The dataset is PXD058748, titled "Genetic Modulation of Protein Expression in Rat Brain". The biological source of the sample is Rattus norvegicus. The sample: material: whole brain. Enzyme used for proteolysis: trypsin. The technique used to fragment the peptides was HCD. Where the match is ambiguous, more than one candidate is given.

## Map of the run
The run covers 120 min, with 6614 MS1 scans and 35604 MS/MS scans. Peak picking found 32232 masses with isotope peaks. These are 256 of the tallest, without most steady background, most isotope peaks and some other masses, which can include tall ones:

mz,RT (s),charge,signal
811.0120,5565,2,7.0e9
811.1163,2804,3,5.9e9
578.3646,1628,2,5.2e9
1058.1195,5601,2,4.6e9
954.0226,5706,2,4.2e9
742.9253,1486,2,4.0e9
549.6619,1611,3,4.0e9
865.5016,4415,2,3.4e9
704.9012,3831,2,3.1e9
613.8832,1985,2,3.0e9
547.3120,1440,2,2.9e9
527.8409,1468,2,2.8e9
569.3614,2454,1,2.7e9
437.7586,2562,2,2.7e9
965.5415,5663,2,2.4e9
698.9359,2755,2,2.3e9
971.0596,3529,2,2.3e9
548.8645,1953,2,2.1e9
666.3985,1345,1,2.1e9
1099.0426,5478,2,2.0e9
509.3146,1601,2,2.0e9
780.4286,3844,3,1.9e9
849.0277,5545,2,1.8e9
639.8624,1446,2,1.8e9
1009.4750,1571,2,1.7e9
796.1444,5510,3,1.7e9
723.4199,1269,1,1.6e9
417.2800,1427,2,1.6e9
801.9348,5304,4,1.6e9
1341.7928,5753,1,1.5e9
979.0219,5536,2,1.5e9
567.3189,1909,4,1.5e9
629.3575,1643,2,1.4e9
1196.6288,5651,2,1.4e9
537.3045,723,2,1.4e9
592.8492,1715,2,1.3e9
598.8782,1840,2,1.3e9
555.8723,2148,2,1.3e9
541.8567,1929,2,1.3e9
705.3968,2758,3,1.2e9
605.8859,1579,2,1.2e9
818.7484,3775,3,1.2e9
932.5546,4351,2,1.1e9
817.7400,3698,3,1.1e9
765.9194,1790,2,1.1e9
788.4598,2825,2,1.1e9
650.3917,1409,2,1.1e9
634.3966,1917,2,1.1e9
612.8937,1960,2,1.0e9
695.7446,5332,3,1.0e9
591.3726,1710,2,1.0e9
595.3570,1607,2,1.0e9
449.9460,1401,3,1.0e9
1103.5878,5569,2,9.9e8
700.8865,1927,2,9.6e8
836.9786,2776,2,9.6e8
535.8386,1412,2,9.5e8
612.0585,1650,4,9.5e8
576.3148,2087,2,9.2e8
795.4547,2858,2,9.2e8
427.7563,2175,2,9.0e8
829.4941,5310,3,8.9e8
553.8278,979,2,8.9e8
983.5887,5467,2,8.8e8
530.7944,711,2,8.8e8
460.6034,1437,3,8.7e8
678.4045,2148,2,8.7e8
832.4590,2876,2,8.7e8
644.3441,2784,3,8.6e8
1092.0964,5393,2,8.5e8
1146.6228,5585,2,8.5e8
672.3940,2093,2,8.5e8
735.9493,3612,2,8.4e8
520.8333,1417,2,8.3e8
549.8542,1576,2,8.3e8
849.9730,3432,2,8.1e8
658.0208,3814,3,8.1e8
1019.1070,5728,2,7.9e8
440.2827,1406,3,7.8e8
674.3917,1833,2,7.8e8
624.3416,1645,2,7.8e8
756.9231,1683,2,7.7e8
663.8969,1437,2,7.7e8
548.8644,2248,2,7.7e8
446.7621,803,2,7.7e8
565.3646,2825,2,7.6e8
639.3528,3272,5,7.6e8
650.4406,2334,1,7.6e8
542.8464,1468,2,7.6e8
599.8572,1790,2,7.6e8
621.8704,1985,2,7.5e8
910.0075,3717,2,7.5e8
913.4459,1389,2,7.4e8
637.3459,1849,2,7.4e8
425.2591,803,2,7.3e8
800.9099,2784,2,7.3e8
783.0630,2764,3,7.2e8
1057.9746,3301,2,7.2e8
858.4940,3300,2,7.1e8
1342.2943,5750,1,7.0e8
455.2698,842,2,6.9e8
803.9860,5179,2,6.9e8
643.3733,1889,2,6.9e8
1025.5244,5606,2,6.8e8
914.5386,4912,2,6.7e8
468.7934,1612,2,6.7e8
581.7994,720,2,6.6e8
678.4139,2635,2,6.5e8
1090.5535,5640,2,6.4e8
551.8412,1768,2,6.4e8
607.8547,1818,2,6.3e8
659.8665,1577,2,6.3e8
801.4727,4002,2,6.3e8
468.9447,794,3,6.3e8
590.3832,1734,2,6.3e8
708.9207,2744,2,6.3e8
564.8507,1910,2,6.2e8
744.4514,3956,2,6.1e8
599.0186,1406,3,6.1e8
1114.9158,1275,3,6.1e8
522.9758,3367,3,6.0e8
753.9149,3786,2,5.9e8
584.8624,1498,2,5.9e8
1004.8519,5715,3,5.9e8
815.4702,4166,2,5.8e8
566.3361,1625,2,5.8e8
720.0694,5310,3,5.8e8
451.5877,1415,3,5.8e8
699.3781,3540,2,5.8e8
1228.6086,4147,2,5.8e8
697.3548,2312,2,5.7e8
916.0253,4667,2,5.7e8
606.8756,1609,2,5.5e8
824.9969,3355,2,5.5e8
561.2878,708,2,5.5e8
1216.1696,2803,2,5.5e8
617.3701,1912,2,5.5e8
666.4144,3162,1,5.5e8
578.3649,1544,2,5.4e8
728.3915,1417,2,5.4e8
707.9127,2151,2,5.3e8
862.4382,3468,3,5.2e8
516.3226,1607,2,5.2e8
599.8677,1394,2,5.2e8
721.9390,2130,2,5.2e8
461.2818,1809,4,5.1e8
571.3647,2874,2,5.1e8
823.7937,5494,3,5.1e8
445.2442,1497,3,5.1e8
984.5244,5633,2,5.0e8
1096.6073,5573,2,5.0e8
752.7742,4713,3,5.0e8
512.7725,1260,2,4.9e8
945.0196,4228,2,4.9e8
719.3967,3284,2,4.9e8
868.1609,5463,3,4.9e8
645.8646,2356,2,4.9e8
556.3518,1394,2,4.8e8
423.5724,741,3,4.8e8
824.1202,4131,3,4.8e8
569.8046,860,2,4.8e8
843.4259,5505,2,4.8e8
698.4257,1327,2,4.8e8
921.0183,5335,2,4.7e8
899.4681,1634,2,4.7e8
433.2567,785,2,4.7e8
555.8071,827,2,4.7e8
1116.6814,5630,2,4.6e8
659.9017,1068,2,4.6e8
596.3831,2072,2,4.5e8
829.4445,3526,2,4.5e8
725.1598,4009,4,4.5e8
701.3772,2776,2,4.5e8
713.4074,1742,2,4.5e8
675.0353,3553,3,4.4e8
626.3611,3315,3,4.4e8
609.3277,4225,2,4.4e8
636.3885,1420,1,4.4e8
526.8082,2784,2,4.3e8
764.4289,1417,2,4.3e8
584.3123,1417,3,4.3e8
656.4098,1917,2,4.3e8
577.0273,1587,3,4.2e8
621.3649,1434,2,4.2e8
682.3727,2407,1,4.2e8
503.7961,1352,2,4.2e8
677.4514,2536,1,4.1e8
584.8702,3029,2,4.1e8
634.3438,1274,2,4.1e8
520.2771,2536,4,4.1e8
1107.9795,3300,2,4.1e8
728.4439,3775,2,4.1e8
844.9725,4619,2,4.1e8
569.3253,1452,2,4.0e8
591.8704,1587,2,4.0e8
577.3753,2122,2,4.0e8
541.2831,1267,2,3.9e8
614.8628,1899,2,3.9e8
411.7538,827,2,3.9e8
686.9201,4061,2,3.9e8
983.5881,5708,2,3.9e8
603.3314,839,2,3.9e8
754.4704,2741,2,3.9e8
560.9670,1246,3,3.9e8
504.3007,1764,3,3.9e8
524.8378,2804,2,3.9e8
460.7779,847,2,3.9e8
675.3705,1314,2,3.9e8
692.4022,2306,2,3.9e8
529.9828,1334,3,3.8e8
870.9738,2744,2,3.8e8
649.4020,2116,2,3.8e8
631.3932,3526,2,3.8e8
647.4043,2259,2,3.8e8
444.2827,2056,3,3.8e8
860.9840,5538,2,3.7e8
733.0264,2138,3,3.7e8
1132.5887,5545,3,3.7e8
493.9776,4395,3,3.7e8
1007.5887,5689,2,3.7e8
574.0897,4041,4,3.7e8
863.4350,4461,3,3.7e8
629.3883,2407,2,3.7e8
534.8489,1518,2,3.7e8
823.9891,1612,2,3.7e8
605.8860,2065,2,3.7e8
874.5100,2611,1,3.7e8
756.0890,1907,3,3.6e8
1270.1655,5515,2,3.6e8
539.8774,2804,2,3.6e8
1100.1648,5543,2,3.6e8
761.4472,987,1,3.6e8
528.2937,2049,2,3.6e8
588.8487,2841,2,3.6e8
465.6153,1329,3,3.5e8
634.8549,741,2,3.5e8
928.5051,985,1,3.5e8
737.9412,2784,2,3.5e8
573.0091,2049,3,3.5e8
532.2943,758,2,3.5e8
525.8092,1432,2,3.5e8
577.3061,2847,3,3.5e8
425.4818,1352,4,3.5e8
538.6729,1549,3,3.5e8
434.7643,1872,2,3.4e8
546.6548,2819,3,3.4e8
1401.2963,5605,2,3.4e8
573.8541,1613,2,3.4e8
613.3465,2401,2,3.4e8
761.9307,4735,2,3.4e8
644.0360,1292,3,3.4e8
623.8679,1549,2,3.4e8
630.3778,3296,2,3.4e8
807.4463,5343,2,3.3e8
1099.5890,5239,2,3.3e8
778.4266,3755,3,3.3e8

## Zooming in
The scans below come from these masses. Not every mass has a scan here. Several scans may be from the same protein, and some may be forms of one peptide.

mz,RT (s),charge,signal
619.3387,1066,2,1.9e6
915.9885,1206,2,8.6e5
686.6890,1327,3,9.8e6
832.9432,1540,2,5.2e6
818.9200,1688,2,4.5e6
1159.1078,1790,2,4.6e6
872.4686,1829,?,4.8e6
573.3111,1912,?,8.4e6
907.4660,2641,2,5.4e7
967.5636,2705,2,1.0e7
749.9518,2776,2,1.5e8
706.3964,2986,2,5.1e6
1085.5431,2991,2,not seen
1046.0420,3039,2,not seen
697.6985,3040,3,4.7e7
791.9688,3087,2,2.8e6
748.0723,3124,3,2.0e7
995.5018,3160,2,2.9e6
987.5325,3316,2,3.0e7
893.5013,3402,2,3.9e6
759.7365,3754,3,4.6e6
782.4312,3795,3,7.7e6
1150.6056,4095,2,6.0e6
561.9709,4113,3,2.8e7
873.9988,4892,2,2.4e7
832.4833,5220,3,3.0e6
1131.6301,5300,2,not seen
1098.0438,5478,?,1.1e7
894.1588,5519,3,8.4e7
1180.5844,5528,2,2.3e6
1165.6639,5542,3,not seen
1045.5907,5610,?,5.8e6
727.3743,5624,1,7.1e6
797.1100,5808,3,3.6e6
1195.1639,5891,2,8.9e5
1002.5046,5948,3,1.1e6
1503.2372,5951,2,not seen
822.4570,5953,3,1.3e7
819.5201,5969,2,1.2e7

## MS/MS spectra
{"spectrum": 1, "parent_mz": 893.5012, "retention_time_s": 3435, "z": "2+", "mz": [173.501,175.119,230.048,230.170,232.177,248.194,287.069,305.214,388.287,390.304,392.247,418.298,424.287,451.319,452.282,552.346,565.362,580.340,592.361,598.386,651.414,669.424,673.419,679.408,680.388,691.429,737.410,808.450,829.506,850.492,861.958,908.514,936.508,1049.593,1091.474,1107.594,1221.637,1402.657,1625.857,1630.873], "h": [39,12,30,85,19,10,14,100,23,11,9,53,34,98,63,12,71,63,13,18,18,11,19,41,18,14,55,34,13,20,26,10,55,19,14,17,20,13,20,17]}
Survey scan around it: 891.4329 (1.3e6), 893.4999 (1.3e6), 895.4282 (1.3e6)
Candidate: (+304.21)-FQVEQIGDNK(+304.21) [99%]
Ions assigned:
- 451.319: y1
- 565.362: y2
- 680.388: y3
- 737.410: y4
- 850.492: y5
- 1107.594: y7
- 452.282: b1
- 580.340: b2
- 679.408: b3
- 808.450: b4
- 936.508: b5
- 1049.593: b6
- 1221.637: b8
- 424.287: a1
- 552.346: a2
- 651.414: a3
- 908.514: a5
- 305.214: tag ion

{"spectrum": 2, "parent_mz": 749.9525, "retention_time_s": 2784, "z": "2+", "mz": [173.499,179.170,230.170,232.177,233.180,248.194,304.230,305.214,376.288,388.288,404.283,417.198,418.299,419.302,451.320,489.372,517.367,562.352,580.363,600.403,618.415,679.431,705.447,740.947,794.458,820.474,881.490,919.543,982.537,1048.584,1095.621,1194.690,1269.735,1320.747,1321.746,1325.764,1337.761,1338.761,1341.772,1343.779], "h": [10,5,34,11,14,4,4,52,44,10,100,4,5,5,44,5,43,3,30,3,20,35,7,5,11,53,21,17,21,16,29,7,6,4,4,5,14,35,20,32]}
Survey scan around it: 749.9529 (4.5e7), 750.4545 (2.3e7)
Candidate: (+304.21)-VLTSDVEK(+304.21) [99%]
Ions assigned:
- 451.320: y1
- 580.363: y2
- 679.431: y3
- 794.458: y4
- 881.490: y5
- 982.537: y6
- 1095.621: y7
- 404.283: b1
- 517.367: b2
- 618.415: b3
- 705.447: b4
- 820.474: b5
- 919.543: b6
- 1048.584: b7
- 562.352: y2-H2O
- 600.403: b3-H2O
- 376.288: a1
- 489.372: a2
- 740.947: precursor-H2O++
- 417.198: int LTSD
- 305.214: tag ion

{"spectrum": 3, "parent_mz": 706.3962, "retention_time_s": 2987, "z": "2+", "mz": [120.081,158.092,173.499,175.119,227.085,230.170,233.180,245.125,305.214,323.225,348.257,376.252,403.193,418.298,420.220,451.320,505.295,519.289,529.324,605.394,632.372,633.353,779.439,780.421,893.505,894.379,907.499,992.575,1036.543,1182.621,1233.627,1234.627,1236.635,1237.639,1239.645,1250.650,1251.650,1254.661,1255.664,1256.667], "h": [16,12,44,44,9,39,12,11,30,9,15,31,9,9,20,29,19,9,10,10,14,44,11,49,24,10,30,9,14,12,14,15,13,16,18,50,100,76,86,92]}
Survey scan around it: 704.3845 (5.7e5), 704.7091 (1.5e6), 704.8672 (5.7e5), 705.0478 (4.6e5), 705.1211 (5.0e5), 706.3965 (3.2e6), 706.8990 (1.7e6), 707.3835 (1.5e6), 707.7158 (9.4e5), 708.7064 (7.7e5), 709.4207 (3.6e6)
Candidate: (+304.21)-AEQFLVGTSR [99%]
Ions assigned:
- 175.119: y1
- 420.220: y4
- 519.289: y5
- 632.372: y6
- 779.439: y7
- 907.499: y8
- 1036.543: y9
- 376.252: b1
- 505.295: b2
- 633.353: b3
- 780.421: b4
- 893.505: b5
- 992.575: b6
- 158.092: y1-NH3
- 245.125: y2-NH3
- 403.193: y4-NH3
- 348.257: a1
- 120.081: imm. F
- 305.214: tag ion

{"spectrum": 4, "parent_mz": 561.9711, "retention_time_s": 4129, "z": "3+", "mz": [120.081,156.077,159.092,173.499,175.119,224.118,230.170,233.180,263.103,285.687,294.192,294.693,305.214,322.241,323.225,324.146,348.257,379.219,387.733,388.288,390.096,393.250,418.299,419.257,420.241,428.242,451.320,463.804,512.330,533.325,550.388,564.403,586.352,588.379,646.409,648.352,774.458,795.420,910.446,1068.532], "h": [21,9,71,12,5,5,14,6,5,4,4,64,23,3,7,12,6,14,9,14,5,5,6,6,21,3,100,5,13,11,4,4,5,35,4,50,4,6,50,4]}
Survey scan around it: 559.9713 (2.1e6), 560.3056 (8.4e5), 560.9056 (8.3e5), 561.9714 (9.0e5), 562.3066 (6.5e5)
Candidate: (+304.21)-DLDFDWHK(+304.21) [99%]
Ions assigned:
- 451.320: y1
- 588.379: y2
- 294.693: y2++
- 774.458: y3
- 387.733: y3++
- 420.241: b1
- 533.325: b2
- 648.352: b3
- 795.420: b4
- 910.446: b5
- 379.219: y3-NH3++
- 263.103: int DF
- 324.146: int WH
- 120.081: imm. F
- 159.092: imm. W
- 305.214: tag ion

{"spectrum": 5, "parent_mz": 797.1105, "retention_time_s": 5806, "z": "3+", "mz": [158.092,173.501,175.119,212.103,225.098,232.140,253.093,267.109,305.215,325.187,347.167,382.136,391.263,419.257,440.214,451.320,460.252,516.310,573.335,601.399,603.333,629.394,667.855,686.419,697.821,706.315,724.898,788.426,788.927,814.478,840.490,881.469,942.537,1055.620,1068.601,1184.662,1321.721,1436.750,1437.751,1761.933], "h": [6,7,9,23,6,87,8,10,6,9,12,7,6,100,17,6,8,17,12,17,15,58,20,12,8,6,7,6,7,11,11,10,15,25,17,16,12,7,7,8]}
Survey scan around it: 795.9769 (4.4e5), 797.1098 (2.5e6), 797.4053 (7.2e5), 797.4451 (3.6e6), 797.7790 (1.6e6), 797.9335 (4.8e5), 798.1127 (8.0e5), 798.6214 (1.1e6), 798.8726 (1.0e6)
Candidate: (+304.21)-NPLPNIDHELQQLLIDGR [99%]
Ions assigned:
- 175.119: y1
- 232.140: y2
- 347.167: y3
- 460.252: y4
- 573.335: y5
- 686.419: y6
- 814.478: y7
- 942.537: y8
- 1055.620: y9
- 1184.662: y10
- 1321.721: y11
- 1436.750: y12
- 419.257: b1
- 516.310: b2
- 629.394: b3
- 840.490: b5
- 1068.601: b7
- 603.333: b8++
- 667.855: b9++
- 788.426: b11++
- 158.092: y1-NH3
- 391.263: a1
- 601.399: a3
- 212.103: int PN
- 225.098: int DH-CO
- 253.093: int DH
- 267.109: int HE
- 325.187: int LPN
- 382.136: int DHE
- 440.214: int PNID
- 706.315: int PNIDHE
- 305.215: tag ion
- 788.927: b11++ isotope
- 1437.751: y12 isotope

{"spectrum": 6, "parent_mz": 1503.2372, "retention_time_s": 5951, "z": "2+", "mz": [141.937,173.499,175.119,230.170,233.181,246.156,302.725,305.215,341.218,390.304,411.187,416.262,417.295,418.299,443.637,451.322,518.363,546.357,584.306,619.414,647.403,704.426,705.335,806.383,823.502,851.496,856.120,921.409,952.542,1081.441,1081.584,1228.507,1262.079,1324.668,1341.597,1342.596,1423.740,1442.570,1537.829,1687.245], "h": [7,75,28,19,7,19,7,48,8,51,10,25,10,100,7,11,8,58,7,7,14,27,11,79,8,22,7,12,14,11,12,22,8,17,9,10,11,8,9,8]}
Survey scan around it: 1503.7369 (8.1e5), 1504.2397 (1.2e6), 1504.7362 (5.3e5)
Candidate: (+304.21)-LQTGFTENEVLQIFC(+57.02)DTC(+57.02)EAVAR [99%]
Ions assigned:
- 175.119: y1
- 246.156: y2
- 416.262: y4
- 705.335: y6
- 806.383: y7
- 921.409: y8
- 1081.441: y9
- 1228.507: y10
- 1341.597: y11
- 418.299: b1
- 546.357: b2
- 647.403: b3
- 704.426: b4
- 851.496: b5
- 952.542: b6
- 1081.584: b7
- 1324.668: b9
- 1423.740: b10
- 390.304: a1
- 518.363: a2
- 619.414: a3
- 823.502: a5
- 341.218: int VLQ
- 305.215: tag ion
- 1342.596: y11 isotope

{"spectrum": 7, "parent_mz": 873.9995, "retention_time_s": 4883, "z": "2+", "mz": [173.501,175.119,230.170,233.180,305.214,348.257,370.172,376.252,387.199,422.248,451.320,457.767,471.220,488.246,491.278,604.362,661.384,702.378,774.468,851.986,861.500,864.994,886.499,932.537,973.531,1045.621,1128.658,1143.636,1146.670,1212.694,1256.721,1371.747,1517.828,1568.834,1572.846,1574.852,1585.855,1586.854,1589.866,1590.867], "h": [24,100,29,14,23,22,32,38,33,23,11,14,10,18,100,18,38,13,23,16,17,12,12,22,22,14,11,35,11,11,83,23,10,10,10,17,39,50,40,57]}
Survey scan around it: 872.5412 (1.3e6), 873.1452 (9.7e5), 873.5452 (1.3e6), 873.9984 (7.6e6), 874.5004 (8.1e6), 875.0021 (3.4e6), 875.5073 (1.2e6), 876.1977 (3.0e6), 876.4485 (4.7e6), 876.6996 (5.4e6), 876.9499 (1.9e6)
Candidate: (+304.21)-ADIGISALTITPDR [99%]
Ions assigned:
- 175.119: y1
- 387.199: y3
- 488.246: y4
- 702.378: y6
- 886.499: y8
- 973.531: y9
- 1143.636: y11
- 1256.721: y12
- 1371.747: y13
- 376.252: b1
- 491.278: b2
- 604.362: b3
- 661.384: b4
- 774.468: b5
- 861.500: b6
- 932.537: b7
- 1045.621: b8
- 1146.670: b9
- 370.172: y3-NH3
- 471.220: y4-NH3
- 1128.658: b9-H2O
- 348.257: a1
- 864.994: precursor-H2O++
- 305.214: tag ion

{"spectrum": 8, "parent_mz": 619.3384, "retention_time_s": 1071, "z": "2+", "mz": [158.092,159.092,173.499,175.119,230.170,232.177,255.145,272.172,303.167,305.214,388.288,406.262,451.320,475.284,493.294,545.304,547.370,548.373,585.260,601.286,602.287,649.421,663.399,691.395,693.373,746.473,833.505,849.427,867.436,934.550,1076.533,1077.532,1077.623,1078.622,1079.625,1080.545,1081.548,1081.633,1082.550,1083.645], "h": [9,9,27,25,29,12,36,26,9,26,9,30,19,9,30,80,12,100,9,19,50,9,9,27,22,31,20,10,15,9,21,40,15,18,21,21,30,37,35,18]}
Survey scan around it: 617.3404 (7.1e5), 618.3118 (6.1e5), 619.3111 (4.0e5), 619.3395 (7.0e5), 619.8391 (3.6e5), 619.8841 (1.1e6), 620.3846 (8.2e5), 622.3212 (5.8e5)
Candidate: (+304.21)-SVSDSSVPR [99%]
Ions assigned:
- 175.119: y1
- 272.172: y2
- 545.304: y5
- 693.373: b4
- 867.436: b6
- 158.092: y1-NH3
- 255.145: y2-NH3
- 849.427: b6-H2O
- 305.214: tag ion

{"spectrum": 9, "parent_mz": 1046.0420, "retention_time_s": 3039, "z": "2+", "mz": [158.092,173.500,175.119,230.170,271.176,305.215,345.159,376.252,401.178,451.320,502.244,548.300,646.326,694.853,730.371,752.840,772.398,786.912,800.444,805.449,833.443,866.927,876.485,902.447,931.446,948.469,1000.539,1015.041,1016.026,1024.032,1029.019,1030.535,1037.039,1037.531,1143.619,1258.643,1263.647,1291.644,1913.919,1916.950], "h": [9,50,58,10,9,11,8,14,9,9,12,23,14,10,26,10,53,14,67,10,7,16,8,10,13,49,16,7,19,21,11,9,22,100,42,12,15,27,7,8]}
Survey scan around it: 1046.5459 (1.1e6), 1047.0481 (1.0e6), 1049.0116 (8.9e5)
Candidate: (+304.21)-AGDREDITEPAIC(+57.02)ALR [99%]
Ions assigned:
- 175.119: y1
- 800.444: y7
- 1030.535: y9
- 1143.619: y10
- 1258.643: y11
- 772.398: y13++
- 376.252: b1
- 548.300: b3
- 833.443: b5
- 948.469: b6
- 1291.644: b9
- 646.326: b9++
- 694.853: b10++
- 730.371: b11++
- 786.912: b12++
- 866.927: b13++
- 902.447: b14++
- 158.092: y1-NH3
- 271.176: y2-NH3
- 502.244: y4-NH3
- 931.446: b6-NH3
- 805.449: a5
- 1263.647: a9
- 1037.039: precursor-H2O++
- 1037.531: precursor-NH3++
- 345.159: int AIC(+57.02)
- 401.178: int DRE
- 305.215: tag ion

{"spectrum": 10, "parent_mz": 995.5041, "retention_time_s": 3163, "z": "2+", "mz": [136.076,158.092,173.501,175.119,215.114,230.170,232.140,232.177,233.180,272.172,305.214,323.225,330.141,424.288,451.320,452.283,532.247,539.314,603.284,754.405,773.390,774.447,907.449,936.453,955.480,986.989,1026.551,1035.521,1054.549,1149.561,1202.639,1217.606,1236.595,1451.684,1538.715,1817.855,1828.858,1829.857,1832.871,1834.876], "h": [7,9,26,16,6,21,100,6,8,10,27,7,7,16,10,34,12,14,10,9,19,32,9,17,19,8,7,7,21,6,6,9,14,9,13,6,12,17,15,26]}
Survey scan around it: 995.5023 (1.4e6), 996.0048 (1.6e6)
Candidate: (+304.21)-FSSQSNVYGLAGGADGR [99%]
Ions assigned:
- 175.119: y1
- 232.140: y2
- 532.247: y6
- 603.284: y7
- 773.390: y9
- 936.453: y10
- 1035.521: y11
- 1149.561: y12
- 1236.595: y13
- 1451.684: y15
- 1538.715: y16
- 452.283: b1
- 539.314: b2
- 754.405: b4
- 955.480: b6
- 1054.549: b7
- 1217.606: b8
- 158.092: y1-NH3
- 215.114: y2-NH3
- 330.141: y3-NH3
- 424.288: a1
- 1026.551: a7
- 986.989: precursor-NH3++
- 136.076: imm. Y
- 305.214: tag ion

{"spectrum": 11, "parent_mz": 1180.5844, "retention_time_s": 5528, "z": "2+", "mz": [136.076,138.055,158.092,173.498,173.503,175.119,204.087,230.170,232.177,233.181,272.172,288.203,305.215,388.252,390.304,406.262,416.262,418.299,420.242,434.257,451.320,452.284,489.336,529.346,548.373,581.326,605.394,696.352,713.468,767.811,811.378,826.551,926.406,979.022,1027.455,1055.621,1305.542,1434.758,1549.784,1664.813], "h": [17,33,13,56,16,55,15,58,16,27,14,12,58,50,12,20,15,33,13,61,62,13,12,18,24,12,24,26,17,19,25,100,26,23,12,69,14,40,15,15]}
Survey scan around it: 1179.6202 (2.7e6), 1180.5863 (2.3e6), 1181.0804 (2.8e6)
Candidate: (+304.21)-EFDDDTYDNDIALLQLR [99%]
Ions assigned:
- 175.119: y1
- 288.203: y2
- 416.262: y3
- 529.346: y4
- 713.468: y6
- 826.551: y7
- 1055.621: y9
- 1434.758: y12
- 1549.784: y13
- 1664.813: y14
- 434.257: b1
- 581.326: b2
- 696.352: b3
- 811.378: b4
- 926.406: b5
- 1027.455: b6
- 1305.542: b8
- 158.092: y1-NH3
- 406.262: a1
- 136.076: imm. Y
- 305.215: tag ion

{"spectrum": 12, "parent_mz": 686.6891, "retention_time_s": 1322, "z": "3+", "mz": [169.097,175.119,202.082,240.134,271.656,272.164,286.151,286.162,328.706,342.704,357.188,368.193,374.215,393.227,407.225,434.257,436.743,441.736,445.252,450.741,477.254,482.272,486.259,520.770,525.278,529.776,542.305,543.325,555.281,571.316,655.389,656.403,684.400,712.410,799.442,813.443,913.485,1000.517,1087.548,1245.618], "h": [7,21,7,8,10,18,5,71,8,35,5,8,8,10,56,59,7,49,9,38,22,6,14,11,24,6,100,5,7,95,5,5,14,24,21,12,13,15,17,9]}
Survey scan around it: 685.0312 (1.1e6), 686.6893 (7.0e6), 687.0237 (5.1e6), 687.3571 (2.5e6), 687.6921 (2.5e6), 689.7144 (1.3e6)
Candidate: (+304.21)-EHLESASSNSGIPAAQR [99%]
Ions assigned:
- 175.119: y1
- 374.215: y3
- 445.252: y4
- 542.305: y5
- 271.656: y5++
- 655.389: y6
- 712.410: y7
- 799.442: y8
- 913.485: y9
- 1000.517: y10
- 1087.548: y11
- 1245.618: y13
- 434.257: b1
- 571.316: b2
- 286.162: b2++
- 684.400: b3
- 342.704: b3++
- 813.443: b4
- 407.225: b4++
- 450.741: b5++
- 486.259: b6++
- 529.776: b7++
- 286.151: y2-NH3
- 357.188: y3-NH3
- 525.278: y5-NH3
- 441.736: b5-H2O++
- 477.254: b6-H2O++
- 520.770: b7-H2O++
- 543.325: a2
- 656.403: a3
- 169.097: int PA
- 202.082: int SN
- 240.134: int PAA
- 368.193: int PAAQ

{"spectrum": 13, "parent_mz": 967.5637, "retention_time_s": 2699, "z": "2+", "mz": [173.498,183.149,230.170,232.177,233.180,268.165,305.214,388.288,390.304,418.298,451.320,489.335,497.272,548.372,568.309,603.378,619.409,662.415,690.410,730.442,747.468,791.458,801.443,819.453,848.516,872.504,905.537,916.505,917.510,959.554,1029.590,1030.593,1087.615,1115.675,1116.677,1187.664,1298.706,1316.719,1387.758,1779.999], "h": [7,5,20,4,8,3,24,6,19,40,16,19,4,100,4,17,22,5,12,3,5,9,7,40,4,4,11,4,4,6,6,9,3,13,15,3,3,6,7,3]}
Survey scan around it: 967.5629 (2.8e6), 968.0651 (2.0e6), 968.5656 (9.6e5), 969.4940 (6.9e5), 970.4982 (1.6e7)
Candidate: (+304.21)-LANSEPIGTQAPK(+304.21) [99%]
Ions assigned:
- 451.320: y1
- 548.372: y2
- 619.409: y3
- 747.468: y4
- 848.516: y5
- 905.537: y6
- 1115.675: y8
- 418.298: b1
- 489.335: b2
- 603.378: b3
- 690.410: b4
- 819.453: b5
- 916.505: b6
- 1029.590: b7
- 1187.664: b9
- 730.442: y4-NH3
- 801.443: b5-H2O
- 390.304: a1
- 662.415: a4
- 791.458: a5
- 268.165: int PIG
- 497.272: int PIGTQ
- 568.309: int PIGTQA
- 305.214: tag ion
- 917.510: b6 isotope
- 1116.677: y8 isotope

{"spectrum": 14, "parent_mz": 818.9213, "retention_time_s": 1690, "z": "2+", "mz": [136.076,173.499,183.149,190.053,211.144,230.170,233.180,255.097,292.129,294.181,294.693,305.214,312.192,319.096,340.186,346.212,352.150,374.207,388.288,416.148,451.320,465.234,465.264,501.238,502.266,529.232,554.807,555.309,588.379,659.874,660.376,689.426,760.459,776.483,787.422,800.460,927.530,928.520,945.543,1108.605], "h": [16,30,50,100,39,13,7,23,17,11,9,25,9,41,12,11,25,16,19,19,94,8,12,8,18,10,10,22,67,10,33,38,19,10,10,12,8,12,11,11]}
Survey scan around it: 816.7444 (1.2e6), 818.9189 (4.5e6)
Candidate: (+42.01)-M(+15.99)EPLYQQTHK(+304.21) [99%]
Ions assigned:
- 451.320: y1
- 588.379: y2
- 689.426: y3
- 945.543: y5
- 1108.605: y6
- 554.807: y6++
- 659.874: y8++
- 190.053: b1
- 319.096: b2
- 416.148: b3
- 529.232: b4
- 800.460: y4-NH3
- 927.530: y5-H2O
- 928.520: y5-NH3
- 255.097: b2-CH4SO
- 352.150: b3-CH4SO
- 465.234: b4-CH4SO
- 501.238: a4
- 183.149: int PL-CO
- 211.144: int PL
- 292.129: int YQ
- 340.186: int EPL
- 374.207: int PLY
- 502.266: int PLYQ
- 136.076: imm. Y
- 305.214: tag ion

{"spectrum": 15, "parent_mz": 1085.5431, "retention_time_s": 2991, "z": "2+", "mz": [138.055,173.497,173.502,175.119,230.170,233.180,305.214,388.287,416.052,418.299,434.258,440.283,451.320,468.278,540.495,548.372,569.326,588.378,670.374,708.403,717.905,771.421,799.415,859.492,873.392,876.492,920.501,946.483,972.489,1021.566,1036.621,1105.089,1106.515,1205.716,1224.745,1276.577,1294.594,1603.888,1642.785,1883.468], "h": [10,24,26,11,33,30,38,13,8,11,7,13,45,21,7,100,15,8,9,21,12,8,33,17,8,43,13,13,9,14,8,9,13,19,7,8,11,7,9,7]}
Candidate: (+304.21)-YTTEFC(+57.02)STPAC(+57.02)PK(+304.21) [99%]
Ions assigned:
- 451.320: y1
- 548.372: y2
- 708.403: y3
- 876.492: y5
- 468.278: b1
- 569.326: b2
- 670.374: b3
- 799.415: b4
- 946.483: b5
- 1106.515: b6
- 1294.594: b8
- 1276.577: b8-H2O
- 440.283: a1
- 771.421: a4
- 305.214: tag ion

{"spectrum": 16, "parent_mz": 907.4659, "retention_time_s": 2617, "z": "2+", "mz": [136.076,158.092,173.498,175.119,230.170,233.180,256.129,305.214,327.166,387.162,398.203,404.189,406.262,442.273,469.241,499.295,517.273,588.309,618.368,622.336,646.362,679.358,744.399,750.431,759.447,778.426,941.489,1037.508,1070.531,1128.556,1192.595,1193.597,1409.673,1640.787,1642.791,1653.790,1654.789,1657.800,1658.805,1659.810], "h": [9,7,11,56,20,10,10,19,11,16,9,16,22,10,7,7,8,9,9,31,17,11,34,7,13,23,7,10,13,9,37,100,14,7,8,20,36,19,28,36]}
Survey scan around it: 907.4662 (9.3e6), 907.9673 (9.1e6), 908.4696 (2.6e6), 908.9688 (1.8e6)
Candidate: (+304.21)-TTDGVYEGVAIGGDR [99%]
Ions assigned:
- 175.119: y1
- 404.189: y4
- 517.273: y5
- 588.309: y6
- 744.399: y8
- 1192.595: y12
- 406.262: b1
- 622.336: b3
- 679.358: b4
- 778.426: b5
- 941.489: b6
- 1070.531: b7
- 158.092: y1-NH3
- 387.162: y4-NH3
- 750.431: a5
- 136.076: imm. Y
- 305.214: tag ion

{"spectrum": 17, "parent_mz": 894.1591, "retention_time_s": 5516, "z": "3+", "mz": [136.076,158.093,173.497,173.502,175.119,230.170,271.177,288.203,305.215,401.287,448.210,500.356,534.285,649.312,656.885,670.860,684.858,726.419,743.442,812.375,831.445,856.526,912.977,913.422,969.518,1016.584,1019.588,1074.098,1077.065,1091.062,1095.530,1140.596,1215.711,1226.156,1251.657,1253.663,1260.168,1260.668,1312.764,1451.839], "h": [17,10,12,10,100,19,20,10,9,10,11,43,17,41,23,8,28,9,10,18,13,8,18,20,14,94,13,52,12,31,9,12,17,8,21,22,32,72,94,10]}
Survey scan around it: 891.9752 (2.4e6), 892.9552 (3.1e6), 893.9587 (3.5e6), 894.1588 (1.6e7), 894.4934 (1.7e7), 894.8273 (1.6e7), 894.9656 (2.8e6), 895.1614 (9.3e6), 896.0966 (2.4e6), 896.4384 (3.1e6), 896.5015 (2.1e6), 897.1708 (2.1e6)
Candidate: (+304.21)-NDDYTLSVRPPVYLNEVILR [99%]
Ions assigned:
- 175.119: y1
- 288.203: y2
- 401.287: y3
- 500.356: y4
- 743.442: y6
- 856.526: y7
- 1019.588: y8
- 1215.711: y10
- 1312.764: y11
- 656.885: y11++
- 1016.584: y17++
- 1074.098: y18++
- 534.285: b2
- 649.312: b3
- 812.375: b4
- 913.422: b5
- 684.858: b9++
- 831.445: b12++
- 912.977: b13++
- 969.518: b14++
- 1091.062: b16++
- 1140.596: b17++
- 158.093: y1-NH3
- 271.177: y2-NH3
- 726.419: y6-NH3
- 1451.839: y12-NH3
- 1095.530: b7-H2O
- 136.076: imm. Y
- 305.215: tag ion

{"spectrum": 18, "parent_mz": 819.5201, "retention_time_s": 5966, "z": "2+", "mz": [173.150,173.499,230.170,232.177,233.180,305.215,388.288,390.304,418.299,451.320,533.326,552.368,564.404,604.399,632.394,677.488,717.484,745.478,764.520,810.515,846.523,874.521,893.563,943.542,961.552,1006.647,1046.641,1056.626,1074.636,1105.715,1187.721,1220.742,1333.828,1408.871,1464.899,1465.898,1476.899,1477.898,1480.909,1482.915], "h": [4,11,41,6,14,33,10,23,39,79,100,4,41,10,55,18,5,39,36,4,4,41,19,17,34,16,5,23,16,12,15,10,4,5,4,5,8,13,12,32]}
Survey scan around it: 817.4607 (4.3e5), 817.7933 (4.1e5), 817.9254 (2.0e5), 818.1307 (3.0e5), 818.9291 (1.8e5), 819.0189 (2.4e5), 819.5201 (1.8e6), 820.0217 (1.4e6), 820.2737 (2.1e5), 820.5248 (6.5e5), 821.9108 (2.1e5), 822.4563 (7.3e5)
Candidate: (+304.21)-LDVLESLLK(+304.21) [99%]
Ions assigned:
- 451.320: y1
- 564.404: y2
- 677.488: y3
- 764.520: y4
- 893.563: y5
- 1006.647: y6
- 1105.715: y7
- 1220.742: y8
- 418.299: b1
- 533.326: b2
- 632.394: b3
- 745.478: b4
- 874.521: b5
- 961.552: b6
- 1074.636: b7
- 1187.721: b8
- 943.542: b6-H2O
- 1056.626: b7-H2O
- 390.304: a1
- 604.399: a3
- 717.484: a4
- 846.523: a5
- 1046.641: a7
- 810.515: precursor-H2O++
- 305.215: tag ion

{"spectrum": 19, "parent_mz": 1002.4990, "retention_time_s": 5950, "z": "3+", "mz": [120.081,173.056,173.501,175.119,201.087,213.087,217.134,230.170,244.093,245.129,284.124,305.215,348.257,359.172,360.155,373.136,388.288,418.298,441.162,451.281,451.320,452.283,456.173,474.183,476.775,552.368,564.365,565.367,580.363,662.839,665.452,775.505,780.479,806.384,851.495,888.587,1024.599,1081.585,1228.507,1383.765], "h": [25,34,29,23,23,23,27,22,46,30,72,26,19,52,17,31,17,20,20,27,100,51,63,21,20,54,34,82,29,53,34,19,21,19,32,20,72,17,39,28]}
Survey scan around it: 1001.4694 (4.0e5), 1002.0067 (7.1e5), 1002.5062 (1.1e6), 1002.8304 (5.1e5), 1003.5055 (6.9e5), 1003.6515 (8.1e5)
Same neutral mass as scan 6, at another charge and at about the same time. The peaks in common include that scan's b1, b5, b7, y1, y7 and y10.
Candidate: (+304.21)-LQTGFTENEVLQIFC(+57.02)DTC(+57.02)EAVAR [90%]
Ions assigned:
- 175.119: y1
- 806.384: y7
- 1228.507: y10
- 418.298: b1
- 851.495: b5
- 1081.585: b7
- 120.081: imm. F
- 305.215: tag ion

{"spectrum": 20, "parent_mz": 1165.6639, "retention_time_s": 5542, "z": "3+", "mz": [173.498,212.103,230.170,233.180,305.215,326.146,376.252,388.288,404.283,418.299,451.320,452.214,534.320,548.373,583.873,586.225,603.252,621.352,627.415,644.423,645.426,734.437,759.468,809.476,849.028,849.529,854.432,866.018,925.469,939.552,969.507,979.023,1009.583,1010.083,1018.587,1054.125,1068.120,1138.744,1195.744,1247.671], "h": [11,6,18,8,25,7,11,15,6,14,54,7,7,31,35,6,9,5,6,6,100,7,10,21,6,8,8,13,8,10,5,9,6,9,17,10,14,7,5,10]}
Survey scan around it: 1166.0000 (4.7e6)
Candidate: (+304.21)-ASASLK(+304.21)PPAADLFTGVLPNNYNPPK(+304.21) [99%]
Ions assigned:
- 451.320: y1
- 548.373: y2
- 645.426: y3
- 759.468: y4
- 1247.671: y8
- 376.252: b1
- 534.320: b3
- 621.352: b4
- 734.437: b5
- 583.873: b6++
- 809.476: b11++
- 866.018: b12++
- 939.552: b13++
- 1018.587: b15++
- 1068.120: b16++
- 627.415: y3-H2O
- 1009.583: b15-H2O++
- 1010.083: b15-NH3++
- 212.103: int PN
- 326.146: int PNN
- 452.214: int PPAAD
- 603.252: int PNNYN
- 305.215: tag ion

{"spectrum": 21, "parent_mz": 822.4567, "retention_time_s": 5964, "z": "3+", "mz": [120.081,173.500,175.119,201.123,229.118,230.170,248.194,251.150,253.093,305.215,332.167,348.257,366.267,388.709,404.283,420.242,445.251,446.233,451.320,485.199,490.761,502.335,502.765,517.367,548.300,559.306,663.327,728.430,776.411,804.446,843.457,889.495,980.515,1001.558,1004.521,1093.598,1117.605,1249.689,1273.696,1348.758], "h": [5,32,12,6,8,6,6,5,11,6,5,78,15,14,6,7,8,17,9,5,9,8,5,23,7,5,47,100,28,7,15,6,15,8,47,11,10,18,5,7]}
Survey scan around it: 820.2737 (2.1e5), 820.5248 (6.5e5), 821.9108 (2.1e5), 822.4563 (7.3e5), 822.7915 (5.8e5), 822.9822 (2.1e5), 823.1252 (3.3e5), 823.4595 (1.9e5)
Candidate: (+304.21)-DQDILDLVGVLHDPETLLR [99%]
Ions assigned:
- 175.119: y1
- 502.335: y4
- 728.430: y6
- 843.457: y7
- 980.515: y8
- 490.761: y8++
- 1093.598: y9
- 1249.689: y11
- 1348.758: y12
- 420.242: b1
- 548.300: b2
- 663.327: b3
- 776.411: b4
- 889.495: b5
- 1004.521: b6
- 1117.605: b7
- 1273.696: b9
- 201.123: int DI-CO
- 229.118: int DI
- 251.150: int LH
- 253.093: int HD
- 305.215: tag ion

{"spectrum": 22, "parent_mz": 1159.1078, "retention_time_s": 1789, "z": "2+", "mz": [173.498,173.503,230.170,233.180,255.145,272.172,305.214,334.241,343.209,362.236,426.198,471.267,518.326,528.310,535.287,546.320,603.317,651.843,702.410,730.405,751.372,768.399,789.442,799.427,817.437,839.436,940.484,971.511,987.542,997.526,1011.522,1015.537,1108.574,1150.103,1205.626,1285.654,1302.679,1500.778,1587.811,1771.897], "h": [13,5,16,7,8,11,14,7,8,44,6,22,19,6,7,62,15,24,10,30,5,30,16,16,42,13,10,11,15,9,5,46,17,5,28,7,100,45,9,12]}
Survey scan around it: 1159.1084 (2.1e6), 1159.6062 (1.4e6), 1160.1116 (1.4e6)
Candidate: (+304.21)-GPSPSSPTPPPATAPAEQAPR [99%]
Ions assigned:
- 272.172: y2
- 343.209: y3
- 471.267: y4
- 768.399: y7
- 839.436: y8
- 940.484: y9
- 1011.522: y10
- 1108.574: y11
- 1205.626: y12
- 603.317: y12++
- 1302.679: y13
- 651.843: y13++
- 1500.778: y15
- 1587.811: y16
- 1771.897: y18
- 362.236: b1
- 546.320: b3
- 730.405: b5
- 817.437: b6
- 1015.537: b8
- 255.145: y2-NH3
- 751.372: y7-NH3
- 1285.654: y13-NH3
- 528.310: b3-H2O
- 799.427: b6-H2O
- 997.526: b8-H2O
- 334.241: a1
- 518.326: a3
- 702.410: a5
- 789.442: a6
- 987.542: a8
- 1150.103: precursor-H2O++
- 426.198: int PAEQ
- 535.287: int PPPATA
- 305.214: tag ion

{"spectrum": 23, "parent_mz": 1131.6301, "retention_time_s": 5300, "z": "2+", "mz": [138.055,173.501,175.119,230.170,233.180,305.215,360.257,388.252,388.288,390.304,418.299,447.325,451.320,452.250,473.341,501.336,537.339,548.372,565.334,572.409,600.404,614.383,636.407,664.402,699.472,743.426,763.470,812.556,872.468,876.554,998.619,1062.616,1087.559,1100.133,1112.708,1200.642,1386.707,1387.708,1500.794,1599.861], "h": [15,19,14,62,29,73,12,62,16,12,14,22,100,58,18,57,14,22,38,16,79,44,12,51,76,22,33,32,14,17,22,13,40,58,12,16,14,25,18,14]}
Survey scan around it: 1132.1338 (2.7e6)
Candidate: (+304.21)-M(+15.99)IVVLGEIGGTEEYK(+304.21) [99%]
Ions assigned:
- 451.320: y1
- 614.383: y2
- 743.426: y3
- 872.468: y4
- 1087.559: y7
- 1200.642: y8
- 1386.707: y10
- 452.250: b1
- 565.334: b2
- 664.402: b3
- 763.470: b4
- 876.554: b5
- 1062.616: b7
- 501.336: b2-CH4SO
- 600.404: b3-CH4SO
- 699.472: b4-CH4SO
- 812.556: b5-CH4SO
- 998.619: b7-CH4SO
- 537.339: a2
- 636.407: a3
- 305.215: tag ion

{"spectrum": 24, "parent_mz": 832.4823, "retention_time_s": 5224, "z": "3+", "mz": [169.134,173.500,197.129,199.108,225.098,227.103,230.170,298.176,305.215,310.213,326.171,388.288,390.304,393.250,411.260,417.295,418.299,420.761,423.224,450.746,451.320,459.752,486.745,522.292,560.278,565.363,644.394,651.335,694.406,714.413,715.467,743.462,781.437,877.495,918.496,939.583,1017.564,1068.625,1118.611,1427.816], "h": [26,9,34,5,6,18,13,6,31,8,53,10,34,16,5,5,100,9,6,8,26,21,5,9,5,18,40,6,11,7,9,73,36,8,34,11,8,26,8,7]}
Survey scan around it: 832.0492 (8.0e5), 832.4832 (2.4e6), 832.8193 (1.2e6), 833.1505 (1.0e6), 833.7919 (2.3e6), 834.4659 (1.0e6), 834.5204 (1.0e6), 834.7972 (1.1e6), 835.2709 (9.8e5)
Candidate: (+304.21)-LPEVPVEPVLTVHSENK(+304.21) [99%]
Ions assigned:
- 451.320: y1
- 565.363: y2
- 694.406: y3
- 781.437: y4
- 918.496: y5
- 459.752: y5++
- 1017.564: y6
- 1118.611: y7
- 1427.816: y10
- 714.413: y10++
- 418.299: b1
- 644.394: b3
- 743.462: b4
- 939.583: b6
- 1068.625: b7
- 450.746: y5-H2O++
- 390.304: a1
- 715.467: a4
- 169.134: int VP-CO
- 197.129: int VP
- 199.108: int PE-CO
- 225.098: int HS
- 227.103: int PE
- 310.213: int PVL
- 326.171: int PEV
- 411.260: int PVLT
- 423.224: int PEVP
- 522.292: int PEVPV
- 651.335: int PEVPVE
- 305.215: tag ion

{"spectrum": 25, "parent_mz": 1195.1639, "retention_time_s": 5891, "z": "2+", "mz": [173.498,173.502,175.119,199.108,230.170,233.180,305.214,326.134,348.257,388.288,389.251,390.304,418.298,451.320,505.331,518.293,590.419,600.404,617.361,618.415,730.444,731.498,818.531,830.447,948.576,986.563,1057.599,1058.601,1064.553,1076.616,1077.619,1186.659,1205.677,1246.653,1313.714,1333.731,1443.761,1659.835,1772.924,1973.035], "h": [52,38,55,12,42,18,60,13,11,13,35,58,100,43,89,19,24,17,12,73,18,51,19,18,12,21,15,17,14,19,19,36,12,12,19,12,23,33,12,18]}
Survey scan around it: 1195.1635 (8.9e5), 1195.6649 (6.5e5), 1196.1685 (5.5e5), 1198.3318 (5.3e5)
Candidate: (+304.21)-LSLLSEEQQAANALVETIR [99%]
Ions assigned:
- 175.119: y1
- 389.251: y3
- 518.293: y4
- 617.361: y5
- 730.444: y6
- 986.563: y9
- 1057.599: y10
- 1313.714: y12
- 418.298: b1
- 505.331: b2
- 618.415: b3
- 731.498: b4
- 818.531: b5
- 1076.616: b7
- 600.404: b3-H2O
- 1058.601: b7-H2O
- 390.304: a1
- 590.419: a3
- 1186.659: precursor-NH3++
- 305.214: tag ion
- 1077.619: b7 isotope

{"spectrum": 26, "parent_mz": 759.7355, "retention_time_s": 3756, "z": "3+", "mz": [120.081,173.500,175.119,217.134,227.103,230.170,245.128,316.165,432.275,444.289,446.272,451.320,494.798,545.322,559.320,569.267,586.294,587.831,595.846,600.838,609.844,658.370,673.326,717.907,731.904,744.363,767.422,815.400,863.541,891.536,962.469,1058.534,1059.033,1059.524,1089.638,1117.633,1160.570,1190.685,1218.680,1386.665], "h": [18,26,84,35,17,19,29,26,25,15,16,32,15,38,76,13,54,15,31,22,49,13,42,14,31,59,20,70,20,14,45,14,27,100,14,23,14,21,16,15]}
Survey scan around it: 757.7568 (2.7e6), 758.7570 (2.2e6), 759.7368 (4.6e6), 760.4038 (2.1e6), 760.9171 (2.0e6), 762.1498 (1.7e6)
Candidate: (+304.21)-RPVSFPETPFAASPAGADR [99%]
Ions assigned:
- 175.119: y1
- 586.294: y6
- 673.326: y7
- 744.363: y8
- 815.400: y9
- 962.469: y10
- 1059.524: y11
- 1160.570: y12
- 1386.665: y14
- 891.536: b5
- 446.272: b5++
- 494.798: b6++
- 1117.633: b7
- 559.320: b7++
- 1218.680: b8
- 609.844: b8++
- 658.370: b9++
- 731.904: b10++
- 767.422: b11++
- 569.267: y6-NH3
- 600.838: b8-H2O++
- 863.541: a5
- 1089.638: a7
- 1190.685: a8
- 217.134: int FP-CO
- 227.103: int PE
- 245.128: int FP
- 316.165: int PFA
- 120.081: imm. F

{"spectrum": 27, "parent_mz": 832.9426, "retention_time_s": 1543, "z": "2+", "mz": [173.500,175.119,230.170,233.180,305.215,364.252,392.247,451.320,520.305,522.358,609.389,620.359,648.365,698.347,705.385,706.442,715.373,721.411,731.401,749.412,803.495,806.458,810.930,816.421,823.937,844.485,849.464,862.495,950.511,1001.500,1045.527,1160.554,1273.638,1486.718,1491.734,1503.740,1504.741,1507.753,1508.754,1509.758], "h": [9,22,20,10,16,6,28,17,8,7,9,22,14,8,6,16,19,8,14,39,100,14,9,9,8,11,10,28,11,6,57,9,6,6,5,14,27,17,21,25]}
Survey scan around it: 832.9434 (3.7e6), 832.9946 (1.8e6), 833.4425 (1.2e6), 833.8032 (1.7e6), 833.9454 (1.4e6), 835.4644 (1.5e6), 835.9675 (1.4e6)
Candidate: (+304.21)-SIDTQTPSVQER [99%]
Ions assigned:
- 175.119: y1
- 715.373: y6
- 816.421: y7
- 1045.527: y9
- 1160.554: y10
- 1273.638: y11
- 392.247: b1
- 620.359: b3
- 721.411: b4
- 849.464: b5
- 950.511: b6
- 698.347: y6-NH3
- 364.252: a1
- 823.937: precursor-H2O++
- 305.215: tag ion

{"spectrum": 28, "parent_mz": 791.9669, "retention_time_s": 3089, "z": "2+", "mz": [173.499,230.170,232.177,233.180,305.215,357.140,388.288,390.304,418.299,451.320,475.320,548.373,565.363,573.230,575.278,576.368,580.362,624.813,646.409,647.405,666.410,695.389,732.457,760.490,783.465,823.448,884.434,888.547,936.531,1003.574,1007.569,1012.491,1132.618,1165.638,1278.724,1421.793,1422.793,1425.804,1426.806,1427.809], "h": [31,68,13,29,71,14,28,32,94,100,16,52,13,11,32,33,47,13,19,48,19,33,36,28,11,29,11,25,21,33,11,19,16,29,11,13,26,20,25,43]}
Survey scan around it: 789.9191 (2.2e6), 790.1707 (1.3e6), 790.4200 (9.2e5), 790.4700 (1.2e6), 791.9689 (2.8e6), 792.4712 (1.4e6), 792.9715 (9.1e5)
Candidate: (+304.21)-LGTALQDEK(+304.21) [99%]
Ions assigned:
- 451.320: y1
- 580.362: y2
- 695.389: y3
- 823.448: y4
- 936.531: y5
- 1007.569: y6
- 1165.638: y8
- 418.299: b1
- 475.320: b2
- 576.368: b3
- 647.405: b4
- 760.490: b5
- 888.547: b6
- 1003.574: b7
- 1132.618: b8
- 390.304: a1
- 548.373: a3
- 305.215: tag ion

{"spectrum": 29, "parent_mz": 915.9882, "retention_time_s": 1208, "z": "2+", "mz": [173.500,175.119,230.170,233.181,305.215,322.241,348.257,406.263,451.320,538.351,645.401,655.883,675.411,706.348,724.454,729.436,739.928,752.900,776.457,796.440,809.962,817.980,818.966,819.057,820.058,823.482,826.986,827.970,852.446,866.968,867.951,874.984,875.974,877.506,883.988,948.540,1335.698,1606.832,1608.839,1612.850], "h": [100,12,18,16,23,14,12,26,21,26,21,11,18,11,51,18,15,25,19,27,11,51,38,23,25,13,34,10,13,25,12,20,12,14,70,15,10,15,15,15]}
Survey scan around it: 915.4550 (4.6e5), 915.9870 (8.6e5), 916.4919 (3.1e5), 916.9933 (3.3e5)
Candidate: (+304.21)-TM(+15.99)GC(+57.02)LATTHSK(+304.21) [90%]
Ions assigned:
- 451.320: y1
- 538.351: y2
- 675.411: y3
- 776.457: y4
- 877.506: y5
- 948.540: y6
- 406.263: b1
- 706.348: b4-CH4SO
- 883.988: precursor-CH4SO++
- 305.215: tag ion

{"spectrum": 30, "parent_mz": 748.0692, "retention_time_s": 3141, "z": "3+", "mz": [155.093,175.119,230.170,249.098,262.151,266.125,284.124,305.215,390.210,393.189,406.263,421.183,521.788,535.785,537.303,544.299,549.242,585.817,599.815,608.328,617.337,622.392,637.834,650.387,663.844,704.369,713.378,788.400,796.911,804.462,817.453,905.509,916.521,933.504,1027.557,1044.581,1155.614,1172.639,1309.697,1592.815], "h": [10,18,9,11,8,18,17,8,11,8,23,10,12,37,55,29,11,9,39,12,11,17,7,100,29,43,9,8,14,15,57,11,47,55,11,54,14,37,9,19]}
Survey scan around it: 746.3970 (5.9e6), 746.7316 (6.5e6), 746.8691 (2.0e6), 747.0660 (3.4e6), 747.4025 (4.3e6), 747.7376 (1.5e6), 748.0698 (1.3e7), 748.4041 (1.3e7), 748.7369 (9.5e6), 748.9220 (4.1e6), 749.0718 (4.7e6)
Candidate: (+304.21)-TMLPGEHQQVLSNLQSR [99%]
Ions assigned:
- 175.119: y1
- 262.151: y2
- 390.210: y3
- 617.337: y5
- 704.369: y6
- 817.453: y7
- 916.521: y8
- 1044.581: y9
- 1172.639: y10
- 1309.697: y11
- 1592.815: y14
- 796.911: y14++
- 406.263: b1
- 537.303: b2
- 650.387: b3
- 804.462: b5
- 933.504: b6
- 535.785: b7++
- 599.815: b8++
- 663.844: b9++
- 713.378: b10++
- 1027.557: y9-NH3
- 1155.614: y10-NH3
- 788.400: y14-NH3++
- 622.392: a3
- 905.509: a6
- 266.125: int HQ
- 284.124: int PGE
- 421.183: int PGEH
- 549.242: int PGEHQ
- 305.215: tag ion

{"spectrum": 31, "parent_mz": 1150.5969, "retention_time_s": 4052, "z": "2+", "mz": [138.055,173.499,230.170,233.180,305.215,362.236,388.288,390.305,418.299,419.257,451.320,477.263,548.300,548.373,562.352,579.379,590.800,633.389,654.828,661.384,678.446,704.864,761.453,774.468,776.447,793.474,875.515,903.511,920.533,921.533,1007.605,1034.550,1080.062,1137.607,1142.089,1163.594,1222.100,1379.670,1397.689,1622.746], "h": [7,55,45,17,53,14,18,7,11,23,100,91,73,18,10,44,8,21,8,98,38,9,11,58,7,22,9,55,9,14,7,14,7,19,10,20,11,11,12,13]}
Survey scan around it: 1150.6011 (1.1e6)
Candidate: (+304.21)-GDALIEMESEQDVQK(+304.21) [99%]
Ions assigned:
- 451.320: y1
- 579.379: y2
- 678.446: y3
- 793.474: y4
- 921.533: y5
- 1137.607: y7
- 1397.689: y9
- 362.236: b1
- 477.263: b2
- 548.300: b3
- 661.384: b4
- 774.468: b5
- 903.511: b6
- 1034.550: b7
- 1163.594: b8
- 1379.670: b10
- 1622.746: b12
- 562.352: y2-NH3
- 776.447: y4-NH3
- 633.389: a4
- 875.515: a6
- 1142.089: precursor-NH3++
- 305.215: tag ion

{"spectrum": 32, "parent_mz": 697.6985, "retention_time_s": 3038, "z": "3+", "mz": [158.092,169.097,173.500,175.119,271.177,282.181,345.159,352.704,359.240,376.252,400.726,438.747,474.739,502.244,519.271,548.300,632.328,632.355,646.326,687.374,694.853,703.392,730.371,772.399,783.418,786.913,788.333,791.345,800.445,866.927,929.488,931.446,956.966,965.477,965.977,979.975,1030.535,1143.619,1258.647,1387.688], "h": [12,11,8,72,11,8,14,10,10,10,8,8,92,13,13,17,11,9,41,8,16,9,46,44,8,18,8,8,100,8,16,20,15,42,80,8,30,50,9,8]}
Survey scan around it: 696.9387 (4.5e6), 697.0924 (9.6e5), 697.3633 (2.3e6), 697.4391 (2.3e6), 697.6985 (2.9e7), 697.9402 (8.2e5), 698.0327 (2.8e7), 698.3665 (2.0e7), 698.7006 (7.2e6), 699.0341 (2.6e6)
Same neutral mass as scan 9, at another charge and at about the same time. The peaks in common include scan 9's b12++, b13++, y1, y7, y9, y10, y11 and y13++.
Candidate: (+304.21)-AGDREDITEPAIC(+57.02)ALR [99%]
Ions assigned:
- 175.119: y1
- 359.240: y3
- 519.271: y4
- 632.355: y5
- 703.392: y6
- 800.445: y7
- 400.726: y7++
- 929.488: y8
- 1030.535: y9
- 1143.619: y10
- 1258.647: y11
- 1387.688: y12
- 772.399: y13++
- 376.252: b1
- 548.300: b3
- 352.704: b4++
- 474.739: b6++
- 646.326: b9++
- 694.853: b10++
- 730.371: b11++
- 786.913: b12++
- 866.927: b13++
- 158.092: y1-NH3
- 271.177: y2-NH3
- 502.244: y4-NH3
- 783.418: y7-NH3
- 687.374: b4-NH3
- 931.446: b6-NH3
- 169.097: int PA
- 282.181: int PAI
- 345.159: int AIC(+57.02)

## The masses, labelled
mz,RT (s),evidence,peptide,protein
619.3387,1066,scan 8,(+304.21)-SVSDSSVPR,Bltp1
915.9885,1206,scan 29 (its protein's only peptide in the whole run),(+304.21)-TM(+15.99)GC(+57.02)LATTHSK(+304.21),Abat (rests on one peptide)
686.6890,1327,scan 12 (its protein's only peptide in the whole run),(+304.21)-EHLESASSNSGIPAAQR,C2cd5 (rests on one peptide)
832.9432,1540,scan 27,(+304.21)-SIDTQTPSVQER,Glcci1
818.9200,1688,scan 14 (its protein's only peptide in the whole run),(+42.01)-M(+15.99)EPLYQQTHK(+304.21),Gosr2 (rests on one peptide)
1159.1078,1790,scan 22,(+304.21)-GPSPSSPTPPPATAPAEQAPR,Glcci1
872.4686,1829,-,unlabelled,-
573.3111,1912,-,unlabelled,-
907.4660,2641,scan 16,(+304.21)-TTDGVYEGVAIGGDR,Acly
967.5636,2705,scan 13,(+304.21)-LANSEPIGTQAPK(+304.21),Dst
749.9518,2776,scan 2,(+304.21)-VLTSDVEK(+304.21),Me3
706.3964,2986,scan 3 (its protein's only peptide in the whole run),(+304.21)-AEQFLVGTSR,Eml4 (rests on one peptide)
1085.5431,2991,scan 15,(+304.21)-YTTEFC(+57.02)STPAC(+57.02)PK(+304.21),Plat
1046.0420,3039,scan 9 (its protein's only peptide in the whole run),(+304.21)-AGDREDITEPAIC(+57.02)ALR,Ctnnb1 (rests on one peptide)
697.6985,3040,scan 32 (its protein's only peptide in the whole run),(+304.21)-AGDREDITEPAIC(+57.02)ALR,Ctnnb1 (rests on one peptide)
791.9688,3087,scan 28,(+304.21)-LGTALQDEK(+304.21),Bltp1
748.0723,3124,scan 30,(+304.21)-TMLPGEHQQVLSNLQSR,Dst
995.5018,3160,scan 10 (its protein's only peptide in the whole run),(+304.21)-FSSQSNVYGLAGGADGR,Kptn (rests on one peptide)
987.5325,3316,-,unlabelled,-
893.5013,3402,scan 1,(+304.21)-FQVEQIGDNK(+304.21),Dst
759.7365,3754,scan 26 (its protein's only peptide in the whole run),(+304.21)-RPVSFPETPFAASPAGADR,Sipa1l3 (rests on one peptide)
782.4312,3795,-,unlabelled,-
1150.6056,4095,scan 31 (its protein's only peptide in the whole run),(+304.21)-GDALIEMESEQDVQK(+304.21),Grsf1 (rests on one peptide)
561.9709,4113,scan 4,(+304.21)-DLDFDWHK(+304.21),Dst
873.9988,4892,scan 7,(+304.21)-ADIGISALTITPDR,Grid2
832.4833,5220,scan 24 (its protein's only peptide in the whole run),(+304.21)-LPEVPVEPVLTVHSENK(+304.21),Pnn (rests on one peptide)
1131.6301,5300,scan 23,(+304.21)-M(+15.99)IVVLGEIGGTEEYK(+304.21),Acly
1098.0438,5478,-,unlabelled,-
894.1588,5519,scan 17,(+304.21)-NDDYTLSVRPPVYLNEVILR,Grid2
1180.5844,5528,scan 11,(+304.21)-EFDDDTYDNDIALLQLR,Plat
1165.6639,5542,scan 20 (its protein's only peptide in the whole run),(+304.21)-ASASLK(+304.21)PPAADLFTGVLPNNYNPPK(+304.21),Man2b1 (rests on one peptide)
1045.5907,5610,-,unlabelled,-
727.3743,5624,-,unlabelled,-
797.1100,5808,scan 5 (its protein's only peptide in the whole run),(+304.21)-NPLPNIDHELQQLLIDGR,Nob1 (rests on one peptide)
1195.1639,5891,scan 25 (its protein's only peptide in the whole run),(+304.21)-LSLLSEEQQAANALVETIR,"RCG23015, isoform CRA_a (A6KRC4) (rests on one peptide)"
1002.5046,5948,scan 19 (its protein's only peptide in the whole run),(+304.21)-LQTGFTENEVLQIFC(+57.02)DTC(+57.02)EAVAR,Aak1 (rests on one peptide)
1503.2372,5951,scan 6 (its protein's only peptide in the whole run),(+304.21)-LQTGFTENEVLQIFC(+57.02)DTC(+57.02)EAVAR,Aak1 (rests on one peptide)
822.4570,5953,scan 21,(+304.21)-DQDILDLVGVLHDPETLLR,Hmbs
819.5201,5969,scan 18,(+304.21)-LDVLESLLK(+304.21),Dst

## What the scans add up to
- Scans 1, 4, 13, 18 and 30: 5 peptides of Dystonin (Dst, A0A8I5ZQD4). These scans cover residues 1176-1192, 1431-1438, 4972-4980, 5617-5629 and 7388-7397 of its 7701 residues.
- Scans 7 and 17: 2 peptides of Glutamate receptor ionotropic, delta-2 (Grid2, Q63226). These scans cover residues 139-158 and 517-530 of its 1007 residues.
- Scans 8 and 28: 2 peptides of Bridge-like lipid transfer protein family member 1 (Bltp1, F1LVK0). These scans cover residues 4404-4412 and 5024-5032 of its 5042 residues.
- Scans 11 and 15: 2 peptides of Tissue-type plasminogen activator (Plat, P19637). These scans cover residues 195-207 and 395-411 of its 559 residues.
- Scans 16 and 23: 2 peptides of ATP-citrate synthase (Acly, P16638). These scans cover residues 676-690 and 711-725 of its 1100 residues.
- Scans 22 and 27: 2 peptides of Glucocorticoid-induced transcript 1 protein (Glcci1, A0A0G2JU60). These scans cover residues 90-110 and 332-343 of its 534 residues.